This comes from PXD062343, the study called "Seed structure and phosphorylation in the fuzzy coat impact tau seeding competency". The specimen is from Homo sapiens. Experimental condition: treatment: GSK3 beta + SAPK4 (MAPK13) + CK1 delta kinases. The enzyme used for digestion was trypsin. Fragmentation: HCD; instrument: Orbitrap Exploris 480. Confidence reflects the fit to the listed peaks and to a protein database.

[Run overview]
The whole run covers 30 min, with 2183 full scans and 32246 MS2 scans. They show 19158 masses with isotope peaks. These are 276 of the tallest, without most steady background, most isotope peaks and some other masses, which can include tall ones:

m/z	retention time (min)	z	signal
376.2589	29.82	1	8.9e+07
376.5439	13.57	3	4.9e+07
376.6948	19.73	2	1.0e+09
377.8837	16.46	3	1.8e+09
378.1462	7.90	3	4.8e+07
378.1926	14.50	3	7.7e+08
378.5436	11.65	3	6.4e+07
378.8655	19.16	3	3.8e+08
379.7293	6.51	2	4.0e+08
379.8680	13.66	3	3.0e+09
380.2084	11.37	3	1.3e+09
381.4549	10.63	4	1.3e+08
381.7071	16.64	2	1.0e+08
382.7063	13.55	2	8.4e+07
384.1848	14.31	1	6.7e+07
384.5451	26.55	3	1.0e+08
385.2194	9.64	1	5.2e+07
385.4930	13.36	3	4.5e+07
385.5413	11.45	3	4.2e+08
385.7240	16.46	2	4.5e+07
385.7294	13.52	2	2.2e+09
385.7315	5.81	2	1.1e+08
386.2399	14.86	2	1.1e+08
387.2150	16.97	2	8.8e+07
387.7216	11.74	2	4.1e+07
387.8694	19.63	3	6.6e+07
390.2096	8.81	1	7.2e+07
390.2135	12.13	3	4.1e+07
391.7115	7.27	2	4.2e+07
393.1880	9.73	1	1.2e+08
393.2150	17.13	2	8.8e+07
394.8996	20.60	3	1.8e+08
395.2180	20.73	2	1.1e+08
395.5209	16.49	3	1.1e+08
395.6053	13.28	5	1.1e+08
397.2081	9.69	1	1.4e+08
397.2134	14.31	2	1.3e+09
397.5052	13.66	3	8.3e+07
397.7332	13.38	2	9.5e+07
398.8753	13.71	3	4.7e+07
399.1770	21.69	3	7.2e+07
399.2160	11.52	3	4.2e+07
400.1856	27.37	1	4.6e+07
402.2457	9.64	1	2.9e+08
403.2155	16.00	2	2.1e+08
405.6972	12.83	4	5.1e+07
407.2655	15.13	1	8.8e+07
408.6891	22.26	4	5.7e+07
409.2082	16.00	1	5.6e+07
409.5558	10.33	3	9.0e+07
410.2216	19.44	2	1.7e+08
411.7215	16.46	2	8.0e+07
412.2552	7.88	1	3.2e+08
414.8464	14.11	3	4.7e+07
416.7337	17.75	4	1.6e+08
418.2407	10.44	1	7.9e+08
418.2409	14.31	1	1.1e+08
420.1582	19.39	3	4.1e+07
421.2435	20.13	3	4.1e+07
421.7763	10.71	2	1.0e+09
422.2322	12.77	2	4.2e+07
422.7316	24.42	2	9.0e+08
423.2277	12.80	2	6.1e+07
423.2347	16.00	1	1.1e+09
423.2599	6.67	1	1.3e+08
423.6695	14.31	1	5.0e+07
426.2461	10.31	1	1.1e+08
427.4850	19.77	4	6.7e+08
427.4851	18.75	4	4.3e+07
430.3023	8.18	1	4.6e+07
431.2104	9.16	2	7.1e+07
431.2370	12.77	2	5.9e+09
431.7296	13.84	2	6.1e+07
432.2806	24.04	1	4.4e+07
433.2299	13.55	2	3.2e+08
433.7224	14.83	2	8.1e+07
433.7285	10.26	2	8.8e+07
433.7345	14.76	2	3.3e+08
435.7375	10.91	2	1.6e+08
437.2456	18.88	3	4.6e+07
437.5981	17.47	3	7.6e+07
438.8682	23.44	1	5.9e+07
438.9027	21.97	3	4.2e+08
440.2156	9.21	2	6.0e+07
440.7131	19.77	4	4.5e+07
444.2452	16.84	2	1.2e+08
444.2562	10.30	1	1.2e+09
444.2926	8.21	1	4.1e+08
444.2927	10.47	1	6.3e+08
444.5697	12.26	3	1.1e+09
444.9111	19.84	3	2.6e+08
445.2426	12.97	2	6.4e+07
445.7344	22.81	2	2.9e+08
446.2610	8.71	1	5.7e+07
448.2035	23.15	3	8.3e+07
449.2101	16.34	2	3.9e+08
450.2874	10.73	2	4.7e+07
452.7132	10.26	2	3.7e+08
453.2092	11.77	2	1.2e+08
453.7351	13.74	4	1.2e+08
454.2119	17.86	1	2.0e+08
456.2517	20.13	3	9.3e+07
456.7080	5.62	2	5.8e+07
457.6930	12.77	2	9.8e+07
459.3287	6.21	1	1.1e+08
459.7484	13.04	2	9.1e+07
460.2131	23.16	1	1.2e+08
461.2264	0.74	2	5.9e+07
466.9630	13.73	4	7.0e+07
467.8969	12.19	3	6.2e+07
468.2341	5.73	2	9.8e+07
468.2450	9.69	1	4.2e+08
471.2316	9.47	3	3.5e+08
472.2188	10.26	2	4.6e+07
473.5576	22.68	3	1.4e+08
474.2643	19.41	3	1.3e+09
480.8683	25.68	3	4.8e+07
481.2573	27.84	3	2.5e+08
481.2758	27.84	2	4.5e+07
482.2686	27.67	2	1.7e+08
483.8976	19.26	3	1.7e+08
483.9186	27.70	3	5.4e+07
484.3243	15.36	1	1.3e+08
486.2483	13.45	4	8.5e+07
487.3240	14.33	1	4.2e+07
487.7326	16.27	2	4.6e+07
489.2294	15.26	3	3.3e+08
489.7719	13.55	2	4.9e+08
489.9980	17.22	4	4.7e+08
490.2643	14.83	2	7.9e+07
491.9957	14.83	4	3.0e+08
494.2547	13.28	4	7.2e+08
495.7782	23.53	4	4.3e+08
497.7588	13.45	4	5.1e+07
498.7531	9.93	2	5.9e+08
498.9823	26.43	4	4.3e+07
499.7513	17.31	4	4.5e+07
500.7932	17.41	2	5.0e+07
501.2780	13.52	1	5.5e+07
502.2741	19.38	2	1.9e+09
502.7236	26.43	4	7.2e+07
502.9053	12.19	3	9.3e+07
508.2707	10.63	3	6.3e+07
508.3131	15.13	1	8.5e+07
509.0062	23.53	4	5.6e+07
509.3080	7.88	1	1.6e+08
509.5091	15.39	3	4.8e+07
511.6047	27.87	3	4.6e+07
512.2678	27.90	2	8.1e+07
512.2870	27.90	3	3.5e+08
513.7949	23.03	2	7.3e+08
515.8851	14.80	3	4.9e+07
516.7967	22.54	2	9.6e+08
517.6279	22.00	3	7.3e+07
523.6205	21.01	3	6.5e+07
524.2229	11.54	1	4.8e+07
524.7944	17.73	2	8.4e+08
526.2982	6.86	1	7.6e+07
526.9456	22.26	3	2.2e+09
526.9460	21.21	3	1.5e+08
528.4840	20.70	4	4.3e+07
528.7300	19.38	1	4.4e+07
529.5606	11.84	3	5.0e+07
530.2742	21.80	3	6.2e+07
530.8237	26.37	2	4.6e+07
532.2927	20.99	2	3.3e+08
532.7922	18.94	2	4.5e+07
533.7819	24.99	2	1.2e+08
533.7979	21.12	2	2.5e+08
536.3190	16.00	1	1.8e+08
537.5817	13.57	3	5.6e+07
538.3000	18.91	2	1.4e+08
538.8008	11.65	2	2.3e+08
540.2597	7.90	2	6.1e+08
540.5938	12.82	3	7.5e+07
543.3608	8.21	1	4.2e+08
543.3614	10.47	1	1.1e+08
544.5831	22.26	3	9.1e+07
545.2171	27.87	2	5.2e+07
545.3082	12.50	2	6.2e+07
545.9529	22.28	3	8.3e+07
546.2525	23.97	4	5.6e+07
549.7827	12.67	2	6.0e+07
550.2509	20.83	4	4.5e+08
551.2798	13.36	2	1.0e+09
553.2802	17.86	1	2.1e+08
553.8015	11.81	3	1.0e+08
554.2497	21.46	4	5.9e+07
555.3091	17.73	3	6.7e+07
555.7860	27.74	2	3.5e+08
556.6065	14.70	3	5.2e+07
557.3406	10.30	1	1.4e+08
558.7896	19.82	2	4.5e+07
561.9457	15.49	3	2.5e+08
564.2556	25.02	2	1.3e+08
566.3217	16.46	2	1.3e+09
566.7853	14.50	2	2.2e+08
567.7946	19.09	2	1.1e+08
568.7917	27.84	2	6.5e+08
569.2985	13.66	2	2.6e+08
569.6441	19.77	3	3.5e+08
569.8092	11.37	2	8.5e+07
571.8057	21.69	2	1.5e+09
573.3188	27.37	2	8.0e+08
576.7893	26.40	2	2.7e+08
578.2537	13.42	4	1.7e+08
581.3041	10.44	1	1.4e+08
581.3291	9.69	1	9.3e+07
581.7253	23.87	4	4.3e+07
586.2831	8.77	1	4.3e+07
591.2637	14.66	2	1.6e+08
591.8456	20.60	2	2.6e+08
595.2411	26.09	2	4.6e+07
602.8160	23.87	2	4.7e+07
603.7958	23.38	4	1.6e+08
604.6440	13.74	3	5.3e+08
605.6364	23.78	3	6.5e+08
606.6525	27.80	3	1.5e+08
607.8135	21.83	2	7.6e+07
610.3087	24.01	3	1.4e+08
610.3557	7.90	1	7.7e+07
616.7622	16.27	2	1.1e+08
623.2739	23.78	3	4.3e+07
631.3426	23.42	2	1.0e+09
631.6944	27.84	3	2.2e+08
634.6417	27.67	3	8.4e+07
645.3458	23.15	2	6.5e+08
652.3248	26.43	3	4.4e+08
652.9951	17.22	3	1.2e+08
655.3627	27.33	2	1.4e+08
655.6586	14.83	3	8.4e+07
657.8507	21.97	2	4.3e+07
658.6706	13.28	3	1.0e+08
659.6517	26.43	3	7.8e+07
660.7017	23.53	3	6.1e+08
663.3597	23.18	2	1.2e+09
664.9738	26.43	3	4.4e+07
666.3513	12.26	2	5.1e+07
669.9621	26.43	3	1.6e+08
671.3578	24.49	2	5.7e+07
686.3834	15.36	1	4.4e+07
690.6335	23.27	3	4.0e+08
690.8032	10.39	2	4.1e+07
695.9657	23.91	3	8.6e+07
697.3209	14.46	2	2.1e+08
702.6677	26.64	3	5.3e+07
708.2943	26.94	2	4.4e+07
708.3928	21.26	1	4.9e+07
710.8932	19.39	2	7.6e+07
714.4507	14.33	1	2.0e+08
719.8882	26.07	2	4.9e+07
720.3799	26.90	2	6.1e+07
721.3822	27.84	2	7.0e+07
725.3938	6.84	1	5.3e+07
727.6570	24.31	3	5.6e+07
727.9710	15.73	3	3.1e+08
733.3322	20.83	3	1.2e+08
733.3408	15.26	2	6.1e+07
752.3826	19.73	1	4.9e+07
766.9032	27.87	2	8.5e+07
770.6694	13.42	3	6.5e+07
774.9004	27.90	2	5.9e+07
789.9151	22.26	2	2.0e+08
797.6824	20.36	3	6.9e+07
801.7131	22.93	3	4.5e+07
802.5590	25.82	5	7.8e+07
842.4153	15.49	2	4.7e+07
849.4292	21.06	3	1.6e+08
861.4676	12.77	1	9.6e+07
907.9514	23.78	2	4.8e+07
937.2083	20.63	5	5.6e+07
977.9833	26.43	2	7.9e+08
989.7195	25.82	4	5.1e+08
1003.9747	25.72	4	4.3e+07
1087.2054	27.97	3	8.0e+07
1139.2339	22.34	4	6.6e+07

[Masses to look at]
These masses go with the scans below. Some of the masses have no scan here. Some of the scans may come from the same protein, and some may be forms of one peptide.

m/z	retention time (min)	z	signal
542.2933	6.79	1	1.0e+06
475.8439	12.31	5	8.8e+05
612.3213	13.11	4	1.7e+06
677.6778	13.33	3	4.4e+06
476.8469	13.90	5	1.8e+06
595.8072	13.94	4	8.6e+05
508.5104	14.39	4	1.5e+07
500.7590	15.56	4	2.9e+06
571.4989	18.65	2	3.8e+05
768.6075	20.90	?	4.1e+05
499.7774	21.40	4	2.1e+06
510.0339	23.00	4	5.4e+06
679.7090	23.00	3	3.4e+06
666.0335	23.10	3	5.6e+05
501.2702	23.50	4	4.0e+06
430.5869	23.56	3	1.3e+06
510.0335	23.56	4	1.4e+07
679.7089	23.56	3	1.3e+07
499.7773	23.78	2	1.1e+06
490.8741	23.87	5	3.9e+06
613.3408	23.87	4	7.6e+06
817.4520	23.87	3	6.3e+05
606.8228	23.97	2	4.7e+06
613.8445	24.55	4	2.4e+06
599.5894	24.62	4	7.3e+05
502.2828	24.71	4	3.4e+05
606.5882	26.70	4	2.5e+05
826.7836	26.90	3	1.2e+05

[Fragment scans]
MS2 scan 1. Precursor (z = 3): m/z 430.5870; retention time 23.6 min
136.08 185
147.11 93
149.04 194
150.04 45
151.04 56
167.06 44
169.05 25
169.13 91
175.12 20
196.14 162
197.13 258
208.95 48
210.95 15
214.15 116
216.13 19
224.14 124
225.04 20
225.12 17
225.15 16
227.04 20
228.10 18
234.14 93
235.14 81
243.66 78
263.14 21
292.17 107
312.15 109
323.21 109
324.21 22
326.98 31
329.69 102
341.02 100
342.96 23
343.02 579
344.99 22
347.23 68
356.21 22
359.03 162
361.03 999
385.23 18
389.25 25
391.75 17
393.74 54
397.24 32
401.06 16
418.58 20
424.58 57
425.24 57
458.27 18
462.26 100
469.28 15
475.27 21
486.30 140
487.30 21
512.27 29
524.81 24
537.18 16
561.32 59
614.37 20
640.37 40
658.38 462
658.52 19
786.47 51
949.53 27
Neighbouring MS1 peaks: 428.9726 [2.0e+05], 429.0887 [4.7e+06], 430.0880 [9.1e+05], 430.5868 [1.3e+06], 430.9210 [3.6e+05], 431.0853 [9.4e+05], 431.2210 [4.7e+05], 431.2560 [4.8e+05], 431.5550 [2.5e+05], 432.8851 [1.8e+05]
Proposed sequence: QIVYKPVDLSK - 0.99
Source protein: Microtubule-associated protein tau (MAPT, P10636)
Marked peaks:
imm. Y 136.08
y1 147.11
a2 214.15
y2-H2O 216.13
b2-H2O 224.14
b2-NH3 225.12
y2 234.14
internal-PVD 312.15
b3-H2O 323.21
y6²⁺ 329.69
y3 347.23
b6-H2O²⁺ 356.21
y7²⁺ 393.74
precursor-H2O³⁺ 424.58
y4 462.26
y8²⁺ 475.27
internal-PVDLS 512.27
y9²⁺ 524.81
y5 561.32
b5-H2O 614.37
y6-H2O 640.37
y6 658.38
y7 786.47
y8 949.53

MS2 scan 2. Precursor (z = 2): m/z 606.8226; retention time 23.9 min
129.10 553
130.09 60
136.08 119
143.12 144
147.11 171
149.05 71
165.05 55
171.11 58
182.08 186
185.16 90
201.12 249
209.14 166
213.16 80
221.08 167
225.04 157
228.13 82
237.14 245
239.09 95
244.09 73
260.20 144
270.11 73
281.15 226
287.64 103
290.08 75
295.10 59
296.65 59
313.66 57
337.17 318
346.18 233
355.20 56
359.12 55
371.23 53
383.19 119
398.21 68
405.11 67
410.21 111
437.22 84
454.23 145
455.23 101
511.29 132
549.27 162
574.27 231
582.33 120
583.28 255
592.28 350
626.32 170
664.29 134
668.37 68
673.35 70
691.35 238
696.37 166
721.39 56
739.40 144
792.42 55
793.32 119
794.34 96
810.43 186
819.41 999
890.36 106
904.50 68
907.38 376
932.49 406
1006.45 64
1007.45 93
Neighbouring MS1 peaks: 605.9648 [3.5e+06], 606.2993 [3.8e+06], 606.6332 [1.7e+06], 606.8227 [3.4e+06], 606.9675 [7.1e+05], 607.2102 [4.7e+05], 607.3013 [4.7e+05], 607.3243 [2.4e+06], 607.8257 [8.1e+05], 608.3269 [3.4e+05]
Proposed sequence: HVPGGGSVQIVY - 0.99
Source protein: Microtubule-associated protein tau (MAPT, P10636)
Marked peaks:
imm. Y 136.08
y1 182.08
internal-IV-CO 185.16
a2 209.14
internal-IV 213.16
internal-VQ 228.13
b2 237.14
y2 281.15
b7-H2O²⁺ 287.64
b7²⁺ 296.65
b8-H2O²⁺ 337.17
b8²⁺ 346.18
b9²⁺ 410.21
internal-PGGGSV 455.23
b7-H2O 574.27
b7 592.28
b8-H2O 673.35
b8 691.35
b9 819.41
a10 904.50
b10 932.49

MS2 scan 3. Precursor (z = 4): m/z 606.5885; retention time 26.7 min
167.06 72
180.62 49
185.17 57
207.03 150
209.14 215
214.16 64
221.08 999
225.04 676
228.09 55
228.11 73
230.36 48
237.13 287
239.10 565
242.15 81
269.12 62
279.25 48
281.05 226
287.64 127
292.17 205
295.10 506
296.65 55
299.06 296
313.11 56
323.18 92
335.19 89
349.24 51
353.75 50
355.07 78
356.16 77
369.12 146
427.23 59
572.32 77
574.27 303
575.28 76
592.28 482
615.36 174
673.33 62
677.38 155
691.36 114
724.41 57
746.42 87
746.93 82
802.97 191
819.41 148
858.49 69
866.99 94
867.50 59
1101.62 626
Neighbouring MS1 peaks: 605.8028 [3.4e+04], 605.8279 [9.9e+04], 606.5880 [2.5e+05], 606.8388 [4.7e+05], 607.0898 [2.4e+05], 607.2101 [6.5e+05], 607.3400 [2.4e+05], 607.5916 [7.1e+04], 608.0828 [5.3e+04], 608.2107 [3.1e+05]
Proposed sequence: HVPGGGSVQIVYKPVDLS[+27.9949]KVTSK - 0.15; HVPGGGSVQIVYKPVDLSK[+27.9949]VTSK - 0.15
Positional isomers that this scan does not fully resolve.
Source protein: Microtubule-associated protein tau (MAPT, P10636), if the peptide is right
Marked peaks (first sequence):
a2 209.14
b2 237.13
internal-PGGG 269.12
b7-H2O²⁺ 287.64
b7²⁺ 296.65
y3 335.19
internal-PGGGS 356.16
y22⁴⁺ 572.32
b7-H2O 574.27
b7 592.28
y11²⁺ 615.36
b8-H2O 673.33
y6 677.38
b8 691.36
y13²⁺ 746.42
y14²⁺ 802.97
b9 819.41
y15-NH3²⁺ 858.49
y15²⁺ 866.99
y10 1101.62

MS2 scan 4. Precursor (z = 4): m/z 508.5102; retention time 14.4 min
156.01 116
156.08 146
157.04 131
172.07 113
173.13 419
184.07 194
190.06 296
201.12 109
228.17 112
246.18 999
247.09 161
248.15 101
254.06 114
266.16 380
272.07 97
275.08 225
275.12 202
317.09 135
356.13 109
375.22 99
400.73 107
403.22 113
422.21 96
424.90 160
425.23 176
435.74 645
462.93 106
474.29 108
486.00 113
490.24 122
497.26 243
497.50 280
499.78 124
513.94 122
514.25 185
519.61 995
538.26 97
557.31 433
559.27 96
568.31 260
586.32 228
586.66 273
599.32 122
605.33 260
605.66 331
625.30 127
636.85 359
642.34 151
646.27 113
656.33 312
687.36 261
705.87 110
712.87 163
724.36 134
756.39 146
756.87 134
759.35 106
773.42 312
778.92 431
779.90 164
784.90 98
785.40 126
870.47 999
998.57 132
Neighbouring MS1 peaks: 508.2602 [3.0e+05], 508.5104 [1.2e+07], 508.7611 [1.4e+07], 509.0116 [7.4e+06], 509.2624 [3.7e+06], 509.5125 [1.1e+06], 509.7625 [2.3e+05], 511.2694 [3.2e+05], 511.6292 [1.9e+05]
Proposed sequence: [+57.0215]-C[+57.0215]GSLGNIHHKPGGGQVEVK - 0.65
Source protein: Microtubule-associated protein tau (MAPT, P10636), if the peptide is right
Marked peaks:
internal-GN 172.07
internal-SL-CO 173.13
a1 190.06
internal-SL 201.12
y2-H2O 228.17
y2 246.18
a2 247.09
internal-HK 266.16
b2 275.08
y3 375.22
internal-HHK 403.22
internal-GNIH 422.21
y12³⁺ 424.90
y12³⁺+i 425.23
y9²⁺ 435.74
y4 474.29
y10²⁺ 499.78
y15³⁺ 519.61
y16³⁺ 557.31
y11²⁺ 568.31
y17³⁺ 586.32
y17³⁺+i 586.66
y18³⁺ 605.33
y18³⁺+i 605.66
y12²⁺ 636.85
y6-NH3 642.34
b6 646.27
y8-NH3 756.39
b7 759.35
y8 773.42
y15²⁺ 778.92
y9 870.47
y10 998.57

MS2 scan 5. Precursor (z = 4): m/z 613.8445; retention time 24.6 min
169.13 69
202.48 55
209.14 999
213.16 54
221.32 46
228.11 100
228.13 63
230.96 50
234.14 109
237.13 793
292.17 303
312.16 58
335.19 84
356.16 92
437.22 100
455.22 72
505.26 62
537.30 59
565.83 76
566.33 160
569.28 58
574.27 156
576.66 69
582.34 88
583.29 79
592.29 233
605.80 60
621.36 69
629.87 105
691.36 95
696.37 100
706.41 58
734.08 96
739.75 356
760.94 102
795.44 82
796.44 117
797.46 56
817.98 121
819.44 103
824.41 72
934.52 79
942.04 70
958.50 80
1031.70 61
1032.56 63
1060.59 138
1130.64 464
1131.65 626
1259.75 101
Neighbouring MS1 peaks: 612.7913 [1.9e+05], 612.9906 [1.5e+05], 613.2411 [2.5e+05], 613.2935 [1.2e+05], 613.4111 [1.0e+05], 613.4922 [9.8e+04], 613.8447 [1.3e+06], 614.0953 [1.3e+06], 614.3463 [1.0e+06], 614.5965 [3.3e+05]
Relative to scan 2, the neutral mass is about 1239.72 Da heavier. Recurring here: scan 2's b2, b7 and b8.
Proposed sequence: HVPGGGSVQIVYKPVDLSK[+57.0215]VTSK - 0.65; HVPGGGSVQIVYKPVD[+57.0215]LSKVTSK - 0.05
Positional isomers that this scan does not fully resolve.
Source protein: Microtubule-associated protein tau (MAPT, P10636), if the peptide is right
Marked peaks (first sequence):
a2 209.14
internal-IV 213.16
y2 234.14
b2 237.13
internal-YK 292.17
internal-PVD 312.16
y3 335.19
internal-PGGGS 356.16
b6 505.26
y10²⁺ 565.83
b7-H2O 574.27
b7 592.29
y11-NH3²⁺ 621.36
y11²⁺ 629.87
b8 691.36
y6 706.41
y13²⁺ 760.94
y8 934.52
y10 1130.64
y10+i 1131.65

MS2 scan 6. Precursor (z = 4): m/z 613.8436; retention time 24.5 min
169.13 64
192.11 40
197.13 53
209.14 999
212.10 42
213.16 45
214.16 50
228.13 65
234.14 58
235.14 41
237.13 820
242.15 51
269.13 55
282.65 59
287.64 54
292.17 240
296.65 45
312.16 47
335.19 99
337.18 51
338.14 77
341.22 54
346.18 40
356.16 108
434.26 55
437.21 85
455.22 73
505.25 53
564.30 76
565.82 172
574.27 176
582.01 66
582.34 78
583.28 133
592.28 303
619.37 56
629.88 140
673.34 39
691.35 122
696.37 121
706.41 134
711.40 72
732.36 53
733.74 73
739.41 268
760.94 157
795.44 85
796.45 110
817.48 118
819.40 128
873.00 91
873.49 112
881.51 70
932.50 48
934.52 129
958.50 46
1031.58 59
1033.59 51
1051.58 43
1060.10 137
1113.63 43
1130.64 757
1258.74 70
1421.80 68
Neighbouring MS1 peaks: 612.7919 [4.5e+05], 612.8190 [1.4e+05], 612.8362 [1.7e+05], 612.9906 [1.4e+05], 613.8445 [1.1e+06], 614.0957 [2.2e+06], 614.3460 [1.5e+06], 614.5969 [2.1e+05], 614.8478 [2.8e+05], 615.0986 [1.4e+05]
Relative to scan 2, this peptide measures about 1239.71 Da heavier. Shared peaks include scan 2's b2, b7, b7²⁺, b8, b8²⁺, b9 and b10. Moved by the same mass: that scan's y1 to 1421.80 (y12 here).
Proposed sequence: HVPGGGSVQIVYKPVDLSK[+57.0215]VTSK - 0.90
Source protein: Microtubule-associated protein tau (MAPT, P10636)
Marked peaks:
internal-VP-CO 169.13
internal-VP 197.13
a2 209.14
internal-PGG 212.10
internal-IV 213.16
internal-QI-CO 214.16
internal-VQ 228.13
y2 234.14
b2 237.13
internal-QI 242.15
internal-PGGG 269.13
b7-H2O²⁺ 287.64
internal-YK 292.17
b7²⁺ 296.65
internal-PVD 312.16
y3 335.19
b8-H2O²⁺ 337.18
internal-VQI 341.22
b8²⁺ 346.18
internal-PGGGS 356.16
y4 434.26
internal-PGGGSV 455.22
b6 505.25
y10²⁺ 565.82
b7-H2O 574.27
b7 592.28
y5 619.37
y11²⁺ 629.88
b8-H2O 673.34
b8 691.35
y6 706.41
y12²⁺ 711.40
y21³⁺ 739.41
y13²⁺ 760.94
y14²⁺ 817.48
b9 819.40
y15-NH3²⁺ 873.00
y15²⁺ 881.51
b10 932.50
y8 934.52
b11 1031.58
y9 1033.59
y20-NH3²⁺ 1051.58
y20²⁺ 1060.10
y10-NH3 1113.63
y10 1130.64
y11 1258.74
y12 1421.80

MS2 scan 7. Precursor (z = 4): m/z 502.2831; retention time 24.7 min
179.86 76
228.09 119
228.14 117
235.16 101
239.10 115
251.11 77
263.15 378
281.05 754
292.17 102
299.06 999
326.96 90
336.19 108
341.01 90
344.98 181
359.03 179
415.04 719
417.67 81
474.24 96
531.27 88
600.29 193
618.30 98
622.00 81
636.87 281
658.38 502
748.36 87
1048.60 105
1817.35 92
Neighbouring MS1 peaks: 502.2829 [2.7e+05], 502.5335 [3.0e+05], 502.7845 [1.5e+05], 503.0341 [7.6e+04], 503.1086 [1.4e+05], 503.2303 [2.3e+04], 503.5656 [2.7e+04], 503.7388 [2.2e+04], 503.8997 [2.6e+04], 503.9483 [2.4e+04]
Proposed sequence: [+26.0157]-HVPGGGSVQIVYKPVDLSK - 0.35
Source protein: Microtubule-associated protein tau (MAPT, P10636), if the peptide is right
Marked peaks:
a2 235.16
b2 263.15
b5 474.24
b6 531.27
b7-H2O 600.29
b7 618.30
y11-NH3²⁺ 636.87
y6 658.38
y9 1048.60

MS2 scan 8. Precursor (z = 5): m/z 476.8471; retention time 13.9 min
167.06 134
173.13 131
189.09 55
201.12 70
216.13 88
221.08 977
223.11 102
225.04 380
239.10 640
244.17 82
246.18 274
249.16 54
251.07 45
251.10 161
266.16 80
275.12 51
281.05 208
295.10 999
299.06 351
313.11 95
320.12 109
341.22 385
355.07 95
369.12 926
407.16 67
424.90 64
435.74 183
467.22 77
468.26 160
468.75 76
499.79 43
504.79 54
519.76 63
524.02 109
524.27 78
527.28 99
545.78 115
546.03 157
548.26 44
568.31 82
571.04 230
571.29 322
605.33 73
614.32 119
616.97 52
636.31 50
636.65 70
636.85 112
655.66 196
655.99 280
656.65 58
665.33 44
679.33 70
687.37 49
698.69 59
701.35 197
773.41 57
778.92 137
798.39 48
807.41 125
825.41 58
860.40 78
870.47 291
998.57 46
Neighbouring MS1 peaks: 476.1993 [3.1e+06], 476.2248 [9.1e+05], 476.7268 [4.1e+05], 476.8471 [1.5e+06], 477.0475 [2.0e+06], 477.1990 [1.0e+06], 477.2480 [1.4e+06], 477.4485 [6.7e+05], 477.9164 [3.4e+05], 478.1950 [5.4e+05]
Proposed sequence: VTSKC[+47.9847]GSLGNIHHKPGGGQVEVK - 0.75
Source protein: Microtubule-associated protein tau (MAPT, P10636), if the peptide is right
Marked peaks:
a2 173.13
b2 201.12
y2 246.18
b5-H2O²⁺ 275.12
y12³⁺ 424.90
y9²⁺ 435.74
y10²⁺ 499.79
y11²⁺ 568.31
y18³⁺ 605.33
b19³⁺ 636.31
b19³⁺+i 636.65
y12²⁺ 636.85
y19³⁺ 655.66
y19³⁺+i 655.99
y8 773.41
y15²⁺ 778.92
y9 870.47
y10 998.57

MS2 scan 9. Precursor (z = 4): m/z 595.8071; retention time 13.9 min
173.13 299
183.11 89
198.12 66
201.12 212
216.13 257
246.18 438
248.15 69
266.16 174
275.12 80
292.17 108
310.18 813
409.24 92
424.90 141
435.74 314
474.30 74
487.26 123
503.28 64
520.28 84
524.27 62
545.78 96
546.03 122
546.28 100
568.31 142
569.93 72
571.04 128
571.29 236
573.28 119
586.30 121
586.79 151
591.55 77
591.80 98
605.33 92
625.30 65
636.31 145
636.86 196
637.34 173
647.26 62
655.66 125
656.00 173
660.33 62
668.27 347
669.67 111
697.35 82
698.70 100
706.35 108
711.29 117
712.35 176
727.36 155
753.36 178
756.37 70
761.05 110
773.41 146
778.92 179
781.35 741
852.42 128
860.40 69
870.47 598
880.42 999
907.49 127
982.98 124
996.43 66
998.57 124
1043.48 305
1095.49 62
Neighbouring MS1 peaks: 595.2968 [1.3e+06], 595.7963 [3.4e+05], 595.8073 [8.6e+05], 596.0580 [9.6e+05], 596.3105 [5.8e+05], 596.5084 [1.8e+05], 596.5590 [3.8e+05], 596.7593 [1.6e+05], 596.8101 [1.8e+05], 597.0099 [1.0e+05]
Proposed sequence: VTSKC[+47.9847]GSLGNIHHKPGGGQVEVK - 0.90
Source protein: Microtubule-associated protein tau (MAPT, P10636)
Marked peaks:
a2 173.13
b2-H2O 183.11
b2 201.12
y2 246.18
b5-H2O²⁺ 275.12
y12³⁺ 424.90
y9²⁺ 435.74
y4 474.30
y11²⁺ 568.31
y22⁴⁺ 571.04
y22⁴⁺+i 571.29
precursor-NH3⁴⁺ 591.55
precursor-NH3⁴⁺+i 591.80
y18³⁺ 605.33
b19³⁺ 636.31
y19³⁺ 655.66
b7 711.29
b21³⁺ 712.35
y21³⁺ 727.36
y22³⁺ 761.05
y8 773.41
y15²⁺ 778.92
b17-H2O²⁺ 852.42
y9 870.47
y18²⁺ 907.49
y19²⁺ 982.98
y10 998.57

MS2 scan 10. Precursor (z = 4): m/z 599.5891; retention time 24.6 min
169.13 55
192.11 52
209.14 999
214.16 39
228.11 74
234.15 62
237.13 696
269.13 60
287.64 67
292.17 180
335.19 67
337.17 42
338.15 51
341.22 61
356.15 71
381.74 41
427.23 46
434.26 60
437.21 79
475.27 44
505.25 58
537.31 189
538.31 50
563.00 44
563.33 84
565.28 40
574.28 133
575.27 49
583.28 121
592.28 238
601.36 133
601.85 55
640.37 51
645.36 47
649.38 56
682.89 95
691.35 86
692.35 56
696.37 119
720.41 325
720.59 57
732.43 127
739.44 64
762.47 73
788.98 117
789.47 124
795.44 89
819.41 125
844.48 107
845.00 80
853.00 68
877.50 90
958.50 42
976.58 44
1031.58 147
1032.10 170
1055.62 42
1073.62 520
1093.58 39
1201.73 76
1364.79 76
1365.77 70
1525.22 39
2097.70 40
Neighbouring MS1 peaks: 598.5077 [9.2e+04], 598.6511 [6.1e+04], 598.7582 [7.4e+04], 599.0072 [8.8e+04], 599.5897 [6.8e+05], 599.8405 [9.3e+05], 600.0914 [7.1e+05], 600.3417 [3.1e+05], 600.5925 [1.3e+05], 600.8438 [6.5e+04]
Compared with scan 6, the neutral mass is about 57.02 Da lighter. The peaks in common include scan 6's b6, b7, b8, b9, b11, y2, y3 and y4. Shifted by that mass, divided by the ion's charge: scan 6's y6 to 649.38, y8 to 877.50, y9 to 976.58, y10 to 1073.62, y10²⁺ to 537.31.
Proposed sequence: HVPGGGSVQIVYKPVDLSKVTSK - 0.99
Source protein: Microtubule-associated protein tau (MAPT, P10636)
Marked peaks:
a2 209.14
y2 234.15
b2 237.13
internal-PGGG 269.13
b7-H2O²⁺ 287.64
internal-YK 292.17
y3 335.19
b8-H2O²⁺ 337.17
internal-VQI 341.22
internal-PGGGS 356.15
y7²⁺ 381.74
y4 434.26
b6 505.25
y10²⁺ 537.31
b7-H2O 574.28
b7 592.28
y11²⁺ 601.36
internal-PVDLSK 640.37
y6 649.38
y12²⁺ 682.89
b8 691.35
y21³⁺ 720.41
y13²⁺ 732.43
y7 762.47
y14²⁺ 788.98
b9 819.41
y15-NH3²⁺ 844.48
y15²⁺ 853.00
y8 877.50
y9 976.58
b11 1031.58
y10-H2O 1055.62
y10 1073.62
y11 1201.73
y12 1364.79

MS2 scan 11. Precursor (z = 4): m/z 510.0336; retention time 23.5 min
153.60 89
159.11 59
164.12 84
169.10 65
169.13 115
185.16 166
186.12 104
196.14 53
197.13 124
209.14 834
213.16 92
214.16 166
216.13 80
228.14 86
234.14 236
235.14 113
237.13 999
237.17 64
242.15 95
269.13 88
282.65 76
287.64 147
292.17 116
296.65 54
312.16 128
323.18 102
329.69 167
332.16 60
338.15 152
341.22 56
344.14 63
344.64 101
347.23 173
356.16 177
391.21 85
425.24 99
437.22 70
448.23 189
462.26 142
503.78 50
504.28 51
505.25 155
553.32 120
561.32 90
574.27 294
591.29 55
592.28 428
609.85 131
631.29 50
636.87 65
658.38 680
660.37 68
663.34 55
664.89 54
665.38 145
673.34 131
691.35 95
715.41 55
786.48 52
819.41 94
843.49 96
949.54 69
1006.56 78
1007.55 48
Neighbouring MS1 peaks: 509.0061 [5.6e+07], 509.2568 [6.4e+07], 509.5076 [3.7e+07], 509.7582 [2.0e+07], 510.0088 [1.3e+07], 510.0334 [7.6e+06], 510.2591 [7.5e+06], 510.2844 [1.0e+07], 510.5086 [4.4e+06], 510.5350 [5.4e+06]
Compared with scan 10, the neutral mass is about 358.22 Da lighter. Recurring here: that scan's b2, b6, b7, b8, b9 and y2. Shifted by that mass, divided by the ion's charge: scan 10's y12 to 1006.56 (y8 here), y12²⁺ to 503.78 (y8²⁺ here), y13²⁺ to 553.32 (y9²⁺ here), y14²⁺ to 609.85 (y10²⁺ here).
Proposed sequence: HVPGGGSVQIVYK[+57.0215]PVDLSK - 0.75
Source protein: Microtubule-associated protein tau (MAPT, P10636), if the peptide is right
Marked peaks:
internal-VP-CO 169.13
internal-IV-CO 185.16
internal-VP 197.13
a2 209.14
internal-IV 213.16
internal-QI-CO 214.16
y2-H2O 216.13
internal-VQ 228.14
y2 234.14
b2 237.13
internal-QI 242.15
internal-PGGG 269.13
b7-H2O²⁺ 287.64
b7²⁺ 296.65
internal-PVD 312.16
y6²⁺ 329.69
internal-VQI 341.22
y3 347.23
internal-PGGGS 356.16
b4 391.21
internal-PVDL 425.24
b5 448.23
y4 462.26
y8²⁺ 503.78
internal-QIVY 504.28
b6 505.25
y9²⁺ 553.32
y5 561.32
b7-H2O 574.27
b7 592.28
y10²⁺ 609.85
y6 658.38
y11-H2O²⁺ 664.89
y11-NH3²⁺ 665.38
b8-H2O 673.34
b8 691.35
b9 819.41
y7 843.49
y8 1006.56

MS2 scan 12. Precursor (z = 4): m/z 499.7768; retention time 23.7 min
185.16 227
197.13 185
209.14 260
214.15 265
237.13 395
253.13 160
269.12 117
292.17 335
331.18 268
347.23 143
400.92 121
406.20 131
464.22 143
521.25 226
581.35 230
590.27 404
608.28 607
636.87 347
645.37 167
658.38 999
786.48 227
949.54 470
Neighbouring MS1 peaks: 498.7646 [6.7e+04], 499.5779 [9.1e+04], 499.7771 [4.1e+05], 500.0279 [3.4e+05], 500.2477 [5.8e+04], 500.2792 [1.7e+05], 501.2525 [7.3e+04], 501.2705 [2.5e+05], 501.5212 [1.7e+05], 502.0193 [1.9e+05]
Compared with scan 1, this peptide measures about 706.34 Da heavier. The peaks in common include scan 1's y3, y6, y7 and y8.
Proposed sequence: HVP[+15.9949]GGGSVQIVYKPVDLSK - 0.70
Source protein: Microtubule-associated protein tau (MAPT, P10636), if the peptide is right
Marked peaks:
internal-PV 197.13
a2 209.14
b2 237.13
internal-YK 292.17
y3 347.23
b5 464.22
b6 521.25
y10²⁺ 581.35
b7-H2O 590.27
b7 608.28
y11-NH3²⁺ 636.87
y11²⁺ 645.37
y6 658.38
y7 786.48
y8 949.54

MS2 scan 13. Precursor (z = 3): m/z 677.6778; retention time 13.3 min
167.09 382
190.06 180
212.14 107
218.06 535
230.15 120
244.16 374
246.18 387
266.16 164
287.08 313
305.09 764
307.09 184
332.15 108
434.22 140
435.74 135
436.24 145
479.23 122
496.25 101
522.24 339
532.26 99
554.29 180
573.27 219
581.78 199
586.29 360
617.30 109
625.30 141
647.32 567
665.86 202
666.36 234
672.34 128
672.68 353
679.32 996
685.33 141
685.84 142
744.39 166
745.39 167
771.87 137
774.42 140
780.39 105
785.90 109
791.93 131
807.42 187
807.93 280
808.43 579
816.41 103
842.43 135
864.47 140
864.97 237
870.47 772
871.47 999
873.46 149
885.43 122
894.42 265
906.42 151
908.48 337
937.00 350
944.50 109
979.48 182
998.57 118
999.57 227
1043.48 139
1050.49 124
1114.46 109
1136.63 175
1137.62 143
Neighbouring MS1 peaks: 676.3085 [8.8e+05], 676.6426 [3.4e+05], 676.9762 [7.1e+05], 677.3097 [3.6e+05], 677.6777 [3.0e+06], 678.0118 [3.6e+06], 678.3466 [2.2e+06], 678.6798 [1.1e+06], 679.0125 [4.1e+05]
Proposed sequence: C[+57.0215]GSLGNIH[+57.0215]HKPGGGQVEVK - 0.20; C[+57.0215]GSLGNIHH[+57.0215]KPGGGQVEVK - 0.20
Positional isomers that this scan does not fully resolve.
Source protein: Microtubule-associated protein tau (MAPT, P10636), if the peptide is right
Marked peaks (first sequence):
a2 190.06
b2 218.06
y2 246.18
b3-H2O 287.08
b3 305.09
y9²⁺ 435.74
y9²⁺+i 436.24
internal-GNIH[+57.0215] 479.23
internal-PGGGQV 496.25
y15²⁺ 807.42
y15²⁺+i 807.93
y9 870.47
y10 998.57

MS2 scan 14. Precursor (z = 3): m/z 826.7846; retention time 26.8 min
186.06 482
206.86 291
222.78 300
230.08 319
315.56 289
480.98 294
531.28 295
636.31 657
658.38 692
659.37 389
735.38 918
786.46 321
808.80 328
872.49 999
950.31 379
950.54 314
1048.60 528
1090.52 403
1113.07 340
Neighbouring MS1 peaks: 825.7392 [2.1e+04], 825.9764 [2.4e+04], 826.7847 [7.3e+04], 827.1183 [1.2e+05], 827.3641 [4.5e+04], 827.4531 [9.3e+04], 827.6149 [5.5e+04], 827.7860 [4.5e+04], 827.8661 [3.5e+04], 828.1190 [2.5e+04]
Proposed sequence: DNIK[+27.9949]HVPGGGSVQIVYKPVDLSK - 0.40
Source protein: Microtubule-associated protein tau (MAPT, P10636), if the peptide is right
Marked peaks:
b2 230.08
b5 636.31
y6 658.38
b6 735.38
y7 786.46
y17²⁺ 872.49
y9 1048.60
b11 1090.52

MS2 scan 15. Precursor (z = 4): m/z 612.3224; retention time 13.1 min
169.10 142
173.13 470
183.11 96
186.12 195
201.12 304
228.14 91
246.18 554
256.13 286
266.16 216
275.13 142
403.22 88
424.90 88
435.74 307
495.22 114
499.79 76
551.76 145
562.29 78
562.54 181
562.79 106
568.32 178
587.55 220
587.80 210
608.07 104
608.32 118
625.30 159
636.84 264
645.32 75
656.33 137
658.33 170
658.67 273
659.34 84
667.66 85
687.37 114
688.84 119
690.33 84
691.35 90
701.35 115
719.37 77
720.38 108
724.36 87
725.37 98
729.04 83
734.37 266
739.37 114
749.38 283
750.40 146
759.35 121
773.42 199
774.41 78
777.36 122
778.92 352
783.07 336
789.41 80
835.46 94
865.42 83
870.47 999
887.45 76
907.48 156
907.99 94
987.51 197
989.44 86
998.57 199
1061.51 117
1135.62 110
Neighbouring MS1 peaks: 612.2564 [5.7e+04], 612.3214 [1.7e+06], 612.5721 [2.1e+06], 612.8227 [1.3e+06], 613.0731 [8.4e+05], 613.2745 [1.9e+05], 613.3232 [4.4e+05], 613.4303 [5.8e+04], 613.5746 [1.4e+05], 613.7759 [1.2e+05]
Relative to scan 9, the neutral mass is about 66.06 Da heavier. The peaks in common include that scan's y8, y9, y9²⁺, y10, y11²⁺, y12³⁺, y15²⁺ and y18²⁺. Shifted by that mass, divided by the ion's charge: that scan's b7 to 777.36, b19³⁺ to 658.33, b21³⁺ to 734.37, y21³⁺ to 749.38, y22³⁺ to 783.07.
Proposed sequence: VTSK[+57.0215]C[+57.0215]GSLGNIHHKPGGGQVEVK - 0.85
Source protein: Microtubule-associated protein tau (MAPT, P10636)
Marked peaks:
a2 173.13
b2-H2O 183.11
b2 201.12
b4-H2O²⁺ 228.14
y2 246.18
internal-HK 266.16
internal-HH 275.13
internal-HHK 403.22
y12³⁺ 424.90
y9²⁺ 435.74
y10²⁺ 499.79
y21⁴⁺ 562.29
y21⁴⁺+i 562.54
y21⁴⁺+2i 562.79
y11²⁺ 568.32
y22⁴⁺ 587.55
b11²⁺ 587.80
precursor-NH3⁴⁺ 608.07
precursor-NH3⁴⁺+i 608.32
y12²⁺ 636.84
b12²⁺ 656.33
b19³⁺ 658.33
y19³⁺ 658.67
b6 690.33
b20³⁺ 691.35
y20³⁺ 720.38
b21³⁺ 734.37
y21³⁺ 749.38
y14²⁺ 750.40
b7-H2O 759.35
y8 773.42
b7 777.36
y15²⁺ 778.92
y22³⁺ 783.07
y16²⁺ 835.46
y9 870.47
y18²⁺ 907.48
y19²⁺ 987.51
y10 998.57
b10 1061.51
y11 1135.62

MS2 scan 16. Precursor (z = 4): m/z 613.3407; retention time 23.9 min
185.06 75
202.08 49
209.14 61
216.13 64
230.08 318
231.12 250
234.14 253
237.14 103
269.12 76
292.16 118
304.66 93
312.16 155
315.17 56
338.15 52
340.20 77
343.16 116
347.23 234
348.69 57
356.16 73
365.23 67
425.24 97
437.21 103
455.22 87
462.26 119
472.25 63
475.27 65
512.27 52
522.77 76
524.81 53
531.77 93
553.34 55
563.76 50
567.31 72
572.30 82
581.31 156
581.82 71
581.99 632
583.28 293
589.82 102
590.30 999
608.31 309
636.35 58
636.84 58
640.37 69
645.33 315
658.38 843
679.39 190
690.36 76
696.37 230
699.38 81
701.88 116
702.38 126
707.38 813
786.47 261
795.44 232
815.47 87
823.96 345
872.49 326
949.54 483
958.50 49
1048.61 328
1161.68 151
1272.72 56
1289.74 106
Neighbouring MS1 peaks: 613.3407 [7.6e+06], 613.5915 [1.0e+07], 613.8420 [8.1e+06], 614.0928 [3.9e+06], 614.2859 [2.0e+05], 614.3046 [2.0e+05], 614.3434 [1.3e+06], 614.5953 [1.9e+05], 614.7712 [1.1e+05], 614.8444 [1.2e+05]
Against scan 1, this peptide measures about 1160.59 Da heavier. The peaks in common include that scan's y2, y3, y4, y6, y7, y8, y8²⁺ and y9²⁺.
Proposed sequence: DNIKHVPGGGSVQIVYKPVDLSK - 0.99
Source protein: Microtubule-associated protein tau (MAPT, P10636)
Marked peaks:
a2 202.08
internal-HV-CO 209.14
y2-H2O 216.13
b2 230.08
y2 234.14
internal-HV 237.14
internal-PGGG 269.12
internal-YK 292.16
b5²⁺ 304.66
internal-PVD 312.16
a3 315.17
b3 343.16
y3 347.23
internal-PGGGS 356.16
internal-KHV 365.23
internal-PVDL 425.24
internal-PGGGSV 455.22
y4 462.26
y8²⁺ 475.27
internal-PVDLS 512.27
b11-H2O²⁺ 522.77
y9²⁺ 524.81
b11²⁺ 531.77
b12-H2O²⁺ 572.30
b12²⁺ 581.31
y17³⁺ 581.99
b5-H2O 590.30
b5 608.31
y6-H2O 640.37
b13²⁺ 645.33
y6 658.38
a6 679.39
b6-NH3 690.36
b14²⁺ 701.88
b14²⁺+i 702.38
b6 707.38
y7 786.47
y15²⁺ 795.44
y16²⁺ 823.96
y17²⁺ 872.49
y8 949.54
y9 1048.61
y10 1161.68
y11-NH3 1272.72
y11 1289.74

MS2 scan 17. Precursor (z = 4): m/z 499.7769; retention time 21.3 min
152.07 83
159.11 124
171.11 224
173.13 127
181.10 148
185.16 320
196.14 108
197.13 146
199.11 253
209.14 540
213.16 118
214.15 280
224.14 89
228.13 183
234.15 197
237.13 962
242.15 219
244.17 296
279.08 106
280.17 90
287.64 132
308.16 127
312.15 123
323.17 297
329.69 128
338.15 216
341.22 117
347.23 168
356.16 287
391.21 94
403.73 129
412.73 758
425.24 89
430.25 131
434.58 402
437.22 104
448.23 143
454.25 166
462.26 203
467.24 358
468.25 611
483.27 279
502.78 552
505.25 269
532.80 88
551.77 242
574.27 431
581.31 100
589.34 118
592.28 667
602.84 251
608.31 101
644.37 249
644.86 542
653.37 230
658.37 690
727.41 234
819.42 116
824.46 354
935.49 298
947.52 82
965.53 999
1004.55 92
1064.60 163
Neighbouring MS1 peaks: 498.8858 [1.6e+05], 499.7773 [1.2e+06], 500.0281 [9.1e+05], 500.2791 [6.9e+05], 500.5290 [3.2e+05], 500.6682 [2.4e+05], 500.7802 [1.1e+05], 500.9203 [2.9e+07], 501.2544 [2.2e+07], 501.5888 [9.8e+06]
Proposed sequence: no reliable match

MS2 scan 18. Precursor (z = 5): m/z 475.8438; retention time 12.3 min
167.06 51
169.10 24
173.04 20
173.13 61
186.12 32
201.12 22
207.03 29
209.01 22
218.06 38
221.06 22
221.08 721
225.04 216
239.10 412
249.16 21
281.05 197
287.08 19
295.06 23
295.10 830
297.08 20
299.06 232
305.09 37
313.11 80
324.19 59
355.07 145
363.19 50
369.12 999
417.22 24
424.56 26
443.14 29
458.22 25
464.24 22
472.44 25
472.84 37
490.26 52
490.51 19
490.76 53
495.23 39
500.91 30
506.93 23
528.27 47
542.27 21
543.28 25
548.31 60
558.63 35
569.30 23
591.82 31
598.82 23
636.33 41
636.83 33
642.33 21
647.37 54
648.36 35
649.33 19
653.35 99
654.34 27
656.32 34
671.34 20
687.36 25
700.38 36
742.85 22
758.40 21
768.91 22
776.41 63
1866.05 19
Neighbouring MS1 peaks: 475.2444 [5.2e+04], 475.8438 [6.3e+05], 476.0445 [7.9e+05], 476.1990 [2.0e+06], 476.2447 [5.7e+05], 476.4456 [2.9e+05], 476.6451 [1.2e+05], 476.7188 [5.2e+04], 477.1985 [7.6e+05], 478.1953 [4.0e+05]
Proposed sequence: C[+57.0215]GSLGNIHHKPGGGQVEVK[+57.0215]SEK - 0.40
Source protein: Microtubule-associated protein tau (MAPT, P10636), if the peptide is right
Marked peaks:
b2 218.06
b3-H2O 287.08
b3 305.09
y5²⁺ 324.19
y3 363.19
y12³⁺ 424.56
b14³⁺ 458.22
precursor-NH3⁵⁺ 472.44
b15³⁺ 500.91
y4 548.31
y15³⁺ 558.63
y12²⁺ 636.33
y5 647.37
y18³⁺ 653.35
y13²⁺ 700.38
y6-H2O 758.40
y14²⁺ 768.91
y6 776.41

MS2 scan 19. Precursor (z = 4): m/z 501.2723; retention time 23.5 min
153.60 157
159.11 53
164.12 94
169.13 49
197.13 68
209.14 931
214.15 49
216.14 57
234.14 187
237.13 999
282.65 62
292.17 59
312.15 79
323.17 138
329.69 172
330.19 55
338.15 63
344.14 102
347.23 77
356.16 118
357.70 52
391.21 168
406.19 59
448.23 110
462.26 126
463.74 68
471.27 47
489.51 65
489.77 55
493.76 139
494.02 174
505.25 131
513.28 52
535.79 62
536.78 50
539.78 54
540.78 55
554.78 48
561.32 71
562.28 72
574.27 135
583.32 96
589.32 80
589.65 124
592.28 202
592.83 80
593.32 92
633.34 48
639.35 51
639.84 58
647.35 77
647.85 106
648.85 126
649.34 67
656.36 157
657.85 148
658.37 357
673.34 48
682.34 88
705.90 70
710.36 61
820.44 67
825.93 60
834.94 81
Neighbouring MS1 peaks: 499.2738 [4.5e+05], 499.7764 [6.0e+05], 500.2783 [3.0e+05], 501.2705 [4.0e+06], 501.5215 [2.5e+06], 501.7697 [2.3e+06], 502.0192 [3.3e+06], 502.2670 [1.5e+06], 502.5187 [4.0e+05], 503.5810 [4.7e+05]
Proposed sequence: unidentified

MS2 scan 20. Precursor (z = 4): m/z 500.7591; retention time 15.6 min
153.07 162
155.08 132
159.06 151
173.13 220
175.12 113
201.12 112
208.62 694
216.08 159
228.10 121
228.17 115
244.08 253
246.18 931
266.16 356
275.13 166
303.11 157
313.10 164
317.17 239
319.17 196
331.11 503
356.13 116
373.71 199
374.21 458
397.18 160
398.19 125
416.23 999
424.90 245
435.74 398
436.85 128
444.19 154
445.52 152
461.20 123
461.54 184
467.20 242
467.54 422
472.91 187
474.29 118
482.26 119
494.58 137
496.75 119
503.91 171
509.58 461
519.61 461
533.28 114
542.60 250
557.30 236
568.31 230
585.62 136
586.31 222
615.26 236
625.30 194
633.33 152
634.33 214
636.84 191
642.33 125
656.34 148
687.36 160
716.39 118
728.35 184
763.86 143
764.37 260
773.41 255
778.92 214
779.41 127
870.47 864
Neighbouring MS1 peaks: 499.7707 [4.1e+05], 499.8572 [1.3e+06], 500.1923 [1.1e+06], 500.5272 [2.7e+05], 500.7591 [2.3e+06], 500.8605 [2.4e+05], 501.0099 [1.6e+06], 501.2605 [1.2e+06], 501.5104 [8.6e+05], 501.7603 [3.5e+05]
Against scan 15, the neutral mass is about 446.25 Da lighter. The peaks in common include scan 15's y2, y8, y9, y9²⁺, y11²⁺, y12²⁺, y12³⁺ and y15²⁺. Shifted by that mass, divided by the ion's charge: scan 15's b6 to 244.08 (b2 here), b7 to 331.11 (b3 here), b10 to 615.26 (b6 here), b19³⁺ to 509.58 (b15³⁺ here), b20³⁺ to 542.60 (b16³⁺ here).
Proposed sequence: [+26.0157]-C[+57.0215]GSLGNIHHKPGGGQVEVK - 0.85
Source protein: Microtubule-associated protein tau (MAPT, P10636)
Marked peaks:
internal-PG 155.08
a1 159.06
internal-SL-CO 173.13
internal-SL 201.12
a2 216.08
y2-H2O 228.17
b2 244.08
y2 246.18
internal-HK 266.16
internal-HH 275.13
a3 303.11
b3-H2O 313.10
b3 331.11
internal-PGGGQ 397.18
y12³⁺ 424.90
y9²⁺ 435.74
b4 444.19
y4 474.29
b15³⁺ 509.58
y15³⁺ 519.61
b16³⁺ 542.60
y16³⁺ 557.30
y11²⁺ 568.31
b17³⁺ 585.62
y17³⁺ 586.31
b6 615.26
y12²⁺ 636.84
y6-NH3 642.33
y7 716.39
b7 728.35
b15²⁺ 763.86
y8 773.41
y15²⁺ 778.92
y9 870.47

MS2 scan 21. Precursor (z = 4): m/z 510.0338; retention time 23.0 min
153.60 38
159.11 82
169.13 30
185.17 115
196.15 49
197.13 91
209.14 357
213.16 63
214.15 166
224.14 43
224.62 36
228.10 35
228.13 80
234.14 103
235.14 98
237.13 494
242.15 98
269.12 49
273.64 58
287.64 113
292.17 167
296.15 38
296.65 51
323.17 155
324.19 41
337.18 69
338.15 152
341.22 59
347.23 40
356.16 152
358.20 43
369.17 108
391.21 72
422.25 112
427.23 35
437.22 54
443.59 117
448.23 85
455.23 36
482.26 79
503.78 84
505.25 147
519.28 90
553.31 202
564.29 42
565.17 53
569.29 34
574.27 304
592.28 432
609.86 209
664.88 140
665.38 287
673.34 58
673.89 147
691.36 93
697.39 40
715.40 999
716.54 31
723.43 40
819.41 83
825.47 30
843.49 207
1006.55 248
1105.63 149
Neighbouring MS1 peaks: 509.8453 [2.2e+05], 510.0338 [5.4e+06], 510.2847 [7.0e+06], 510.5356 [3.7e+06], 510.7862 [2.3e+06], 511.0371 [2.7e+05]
Relative to scan 10, the neutral mass is about 358.22 Da lighter. Shared peaks include that scan's b2, b6, b7, b8, b9 and y2. Shifted by that mass, divided by the ion's charge: that scan's y8 to 519.28 (y4 here), y10 to 715.40 (y6 here), y10²⁺ to 358.20 (y6²⁺ here), y11²⁺ to 422.25 (y7²⁺ here), y12 to 1006.55 (y8 here).
Proposed sequence: HVPGGGSVQIVYKPVD[+57.0215]LSK - 0.90
Source protein: Microtubule-associated protein tau (MAPT, P10636)
Marked peaks:
internal-VP-CO 169.13
internal-IV-CO 185.17
internal-VP 197.13
a2 209.14
internal-IV 213.16
internal-QI-CO 214.15
b5²⁺ 224.62
internal-VQ 228.13
y2 234.14
b2 237.13
internal-QI 242.15
internal-PGGG 269.12
b7-H2O²⁺ 287.64
internal-YK 292.17
b7²⁺ 296.65
b8-H2O²⁺ 337.18
internal-VQI 341.22
y3 347.23
internal-PGGGS 356.16
y6²⁺ 358.20
b4 391.21
y7²⁺ 422.25
b5 448.23
internal-PGGGSV 455.23
internal-PVD[+57.0215]L 482.26
y8²⁺ 503.78
b6 505.25
y4 519.28
y9²⁺ 553.31
b16³⁺ 564.29
b7-H2O 574.27
b7 592.28
y10²⁺ 609.86
y11-H2O²⁺ 664.88
y11-NH3²⁺ 665.38
b8-H2O 673.34
y11²⁺ 673.89
b8 691.36
y6-H2O 697.39
y6 715.40
y12²⁺ 723.43
b9 819.41
y7-H2O 825.47
y7 843.49
y8 1006.55
y9 1105.63

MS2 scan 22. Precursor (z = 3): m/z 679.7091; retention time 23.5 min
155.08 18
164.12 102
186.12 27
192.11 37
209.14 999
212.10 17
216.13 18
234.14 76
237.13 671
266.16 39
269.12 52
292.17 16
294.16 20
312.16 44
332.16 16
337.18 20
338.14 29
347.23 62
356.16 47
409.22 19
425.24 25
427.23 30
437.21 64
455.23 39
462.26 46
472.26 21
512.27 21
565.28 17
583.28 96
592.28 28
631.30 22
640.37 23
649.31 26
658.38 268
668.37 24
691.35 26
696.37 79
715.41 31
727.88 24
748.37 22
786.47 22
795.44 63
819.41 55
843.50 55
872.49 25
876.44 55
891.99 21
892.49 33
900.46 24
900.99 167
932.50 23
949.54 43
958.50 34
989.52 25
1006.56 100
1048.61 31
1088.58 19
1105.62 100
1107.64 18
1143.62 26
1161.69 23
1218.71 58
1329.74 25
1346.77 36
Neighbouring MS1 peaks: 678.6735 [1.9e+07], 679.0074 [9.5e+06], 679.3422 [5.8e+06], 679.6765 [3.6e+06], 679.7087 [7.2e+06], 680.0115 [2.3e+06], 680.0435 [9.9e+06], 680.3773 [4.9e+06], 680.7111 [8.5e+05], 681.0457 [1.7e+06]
The same neutral mass as scan 21, at another charge. A modification may sit on another residue here, which would move the fragments between the two sites. Recurring here: that scan's b7, b8, b9, y2, y3, y7, y8 and y9.
Proposed sequence: HVPGGGSVQIVYK[+57.0215]PVDLSK - 0.60
Source protein: Microtubule-associated protein tau (MAPT, P10636), if the peptide is right
Marked peaks:
internal-PG 155.08
a2 209.14
internal-PGG 212.10
y2-H2O 216.13
y2 234.14
b2 237.13
internal-PGGG 269.12
internal-PVD 312.16
b8-H2O²⁺ 337.18
y3 347.23
internal-PGGGS 356.16
internal-PVDL 425.24
internal-PGGGSV 455.23
y4 462.26
internal-PVDLS 512.27
b7 592.28
y6-H2O 640.37
y6 658.38
b8 691.35
b9 819.41
y7 843.50
y17-H2O²⁺ 891.99
y17-NH3²⁺ 892.49
y17²⁺ 900.99
b10 932.50
y8-NH3 989.52
y8 1006.56
y9 1105.62
y10 1218.71
y11-NH3 1329.74
y11 1346.77

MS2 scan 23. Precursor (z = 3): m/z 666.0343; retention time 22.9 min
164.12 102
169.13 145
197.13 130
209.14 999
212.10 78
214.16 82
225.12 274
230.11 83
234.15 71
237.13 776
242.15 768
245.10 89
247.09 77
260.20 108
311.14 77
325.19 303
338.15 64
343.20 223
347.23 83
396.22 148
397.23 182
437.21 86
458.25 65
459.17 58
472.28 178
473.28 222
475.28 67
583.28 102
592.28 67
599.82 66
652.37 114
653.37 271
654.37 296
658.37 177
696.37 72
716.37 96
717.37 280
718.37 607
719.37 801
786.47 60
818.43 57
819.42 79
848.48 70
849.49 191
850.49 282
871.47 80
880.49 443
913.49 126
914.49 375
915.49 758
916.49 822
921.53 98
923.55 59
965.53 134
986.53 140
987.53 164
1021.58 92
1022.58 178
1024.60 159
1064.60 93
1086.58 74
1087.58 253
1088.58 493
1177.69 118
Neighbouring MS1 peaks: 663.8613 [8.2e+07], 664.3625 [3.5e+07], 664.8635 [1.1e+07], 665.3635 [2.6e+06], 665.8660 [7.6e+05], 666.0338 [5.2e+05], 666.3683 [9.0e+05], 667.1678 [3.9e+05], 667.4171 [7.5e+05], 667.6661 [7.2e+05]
Proposed sequence: unassigned

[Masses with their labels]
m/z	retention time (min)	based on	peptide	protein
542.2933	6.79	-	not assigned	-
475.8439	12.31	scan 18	C[+57.0215]GSLGNIHHKPGGGQVEVK[+57.0215]SEK (only a guess)	MAPT, if the peptide is right
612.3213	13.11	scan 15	VTSK[+57.0215]C[+57.0215]GSLGNIHHKPGGGQVEVK	MAPT
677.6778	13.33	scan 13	C[+57.0215]GSLGNIH[+57.0215]HKPGGGQVEVK (only a guess)	MAPT, if the peptide is right
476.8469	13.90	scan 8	VTSKC[+47.9847]GSLGNIHHKPGGGQVEVK (uncertain)	MAPT, if the peptide is right
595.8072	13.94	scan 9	VTSKC[+47.9847]GSLGNIHHKPGGGQVEVK	MAPT
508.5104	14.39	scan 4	[+57.0215]-C[+57.0215]GSLGNIHHKPGGGQVEVK (uncertain)	MAPT, if the peptide is right
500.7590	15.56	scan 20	[+26.0157]-C[+57.0215]GSLGNIHHKPGGGQVEVK	MAPT
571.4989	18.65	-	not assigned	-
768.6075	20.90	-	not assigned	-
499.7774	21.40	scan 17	not assigned	-
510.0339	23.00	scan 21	HVPGGGSVQIVYKPVD[+57.0215]LSK	MAPT
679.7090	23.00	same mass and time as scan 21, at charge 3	HVPGGGSVQIVYKPVD[+57.0215]LSK	MAPT
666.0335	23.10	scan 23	not assigned	-
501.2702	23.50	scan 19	not assigned	-
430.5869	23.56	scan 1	QIVYKPVDLSK	MAPT
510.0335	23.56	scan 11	HVPGGGSVQIVYK[+57.0215]PVDLSK (uncertain)	MAPT, if the peptide is right
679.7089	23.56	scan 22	HVPGGGSVQIVYK[+57.0215]PVDLSK (uncertain)	MAPT, if the peptide is right
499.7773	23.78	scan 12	HVP[+15.9949]GGGSVQIVYKPVDLSK (uncertain)	MAPT, if the peptide is right
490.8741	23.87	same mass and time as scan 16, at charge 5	DNIKHVPGGGSVQIVYKPVDLSK	MAPT
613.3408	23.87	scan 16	DNIKHVPGGGSVQIVYKPVDLSK	MAPT
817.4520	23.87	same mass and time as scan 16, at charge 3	DNIKHVPGGGSVQIVYKPVDLSK	MAPT
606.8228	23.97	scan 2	HVPGGGSVQIVY	MAPT
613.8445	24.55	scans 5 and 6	HVPGGGSVQIVYKPVDLSK[+57.0215]VTSK	MAPT
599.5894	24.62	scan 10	HVPGGGSVQIVYKPVDLSKVTSK	MAPT
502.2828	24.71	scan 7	[+26.0157]-HVPGGGSVQIVYKPVDLSK (only a guess)	MAPT, if the peptide is right
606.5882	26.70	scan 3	HVPGGGSVQIVYKPVDLS[+27.9949]KVTSK (only a guess)	MAPT, if the peptide is right
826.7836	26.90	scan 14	DNIK[+27.9949]HVPGGGSVQIVYKPVDLSK (only a guess)	MAPT, if the peptide is right

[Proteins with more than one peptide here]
- Scans 1, 2, 6, 9, 10, 15, 16, 20 and 21: 7 peptides of Microtubule-associated protein tau (MAPT, P10636). These scans cover residues 612-657 of its 758 residues. Scans 3, 4, 5, 7, 8, 11, 12, 13, 14, 18 and 22 may belong here too.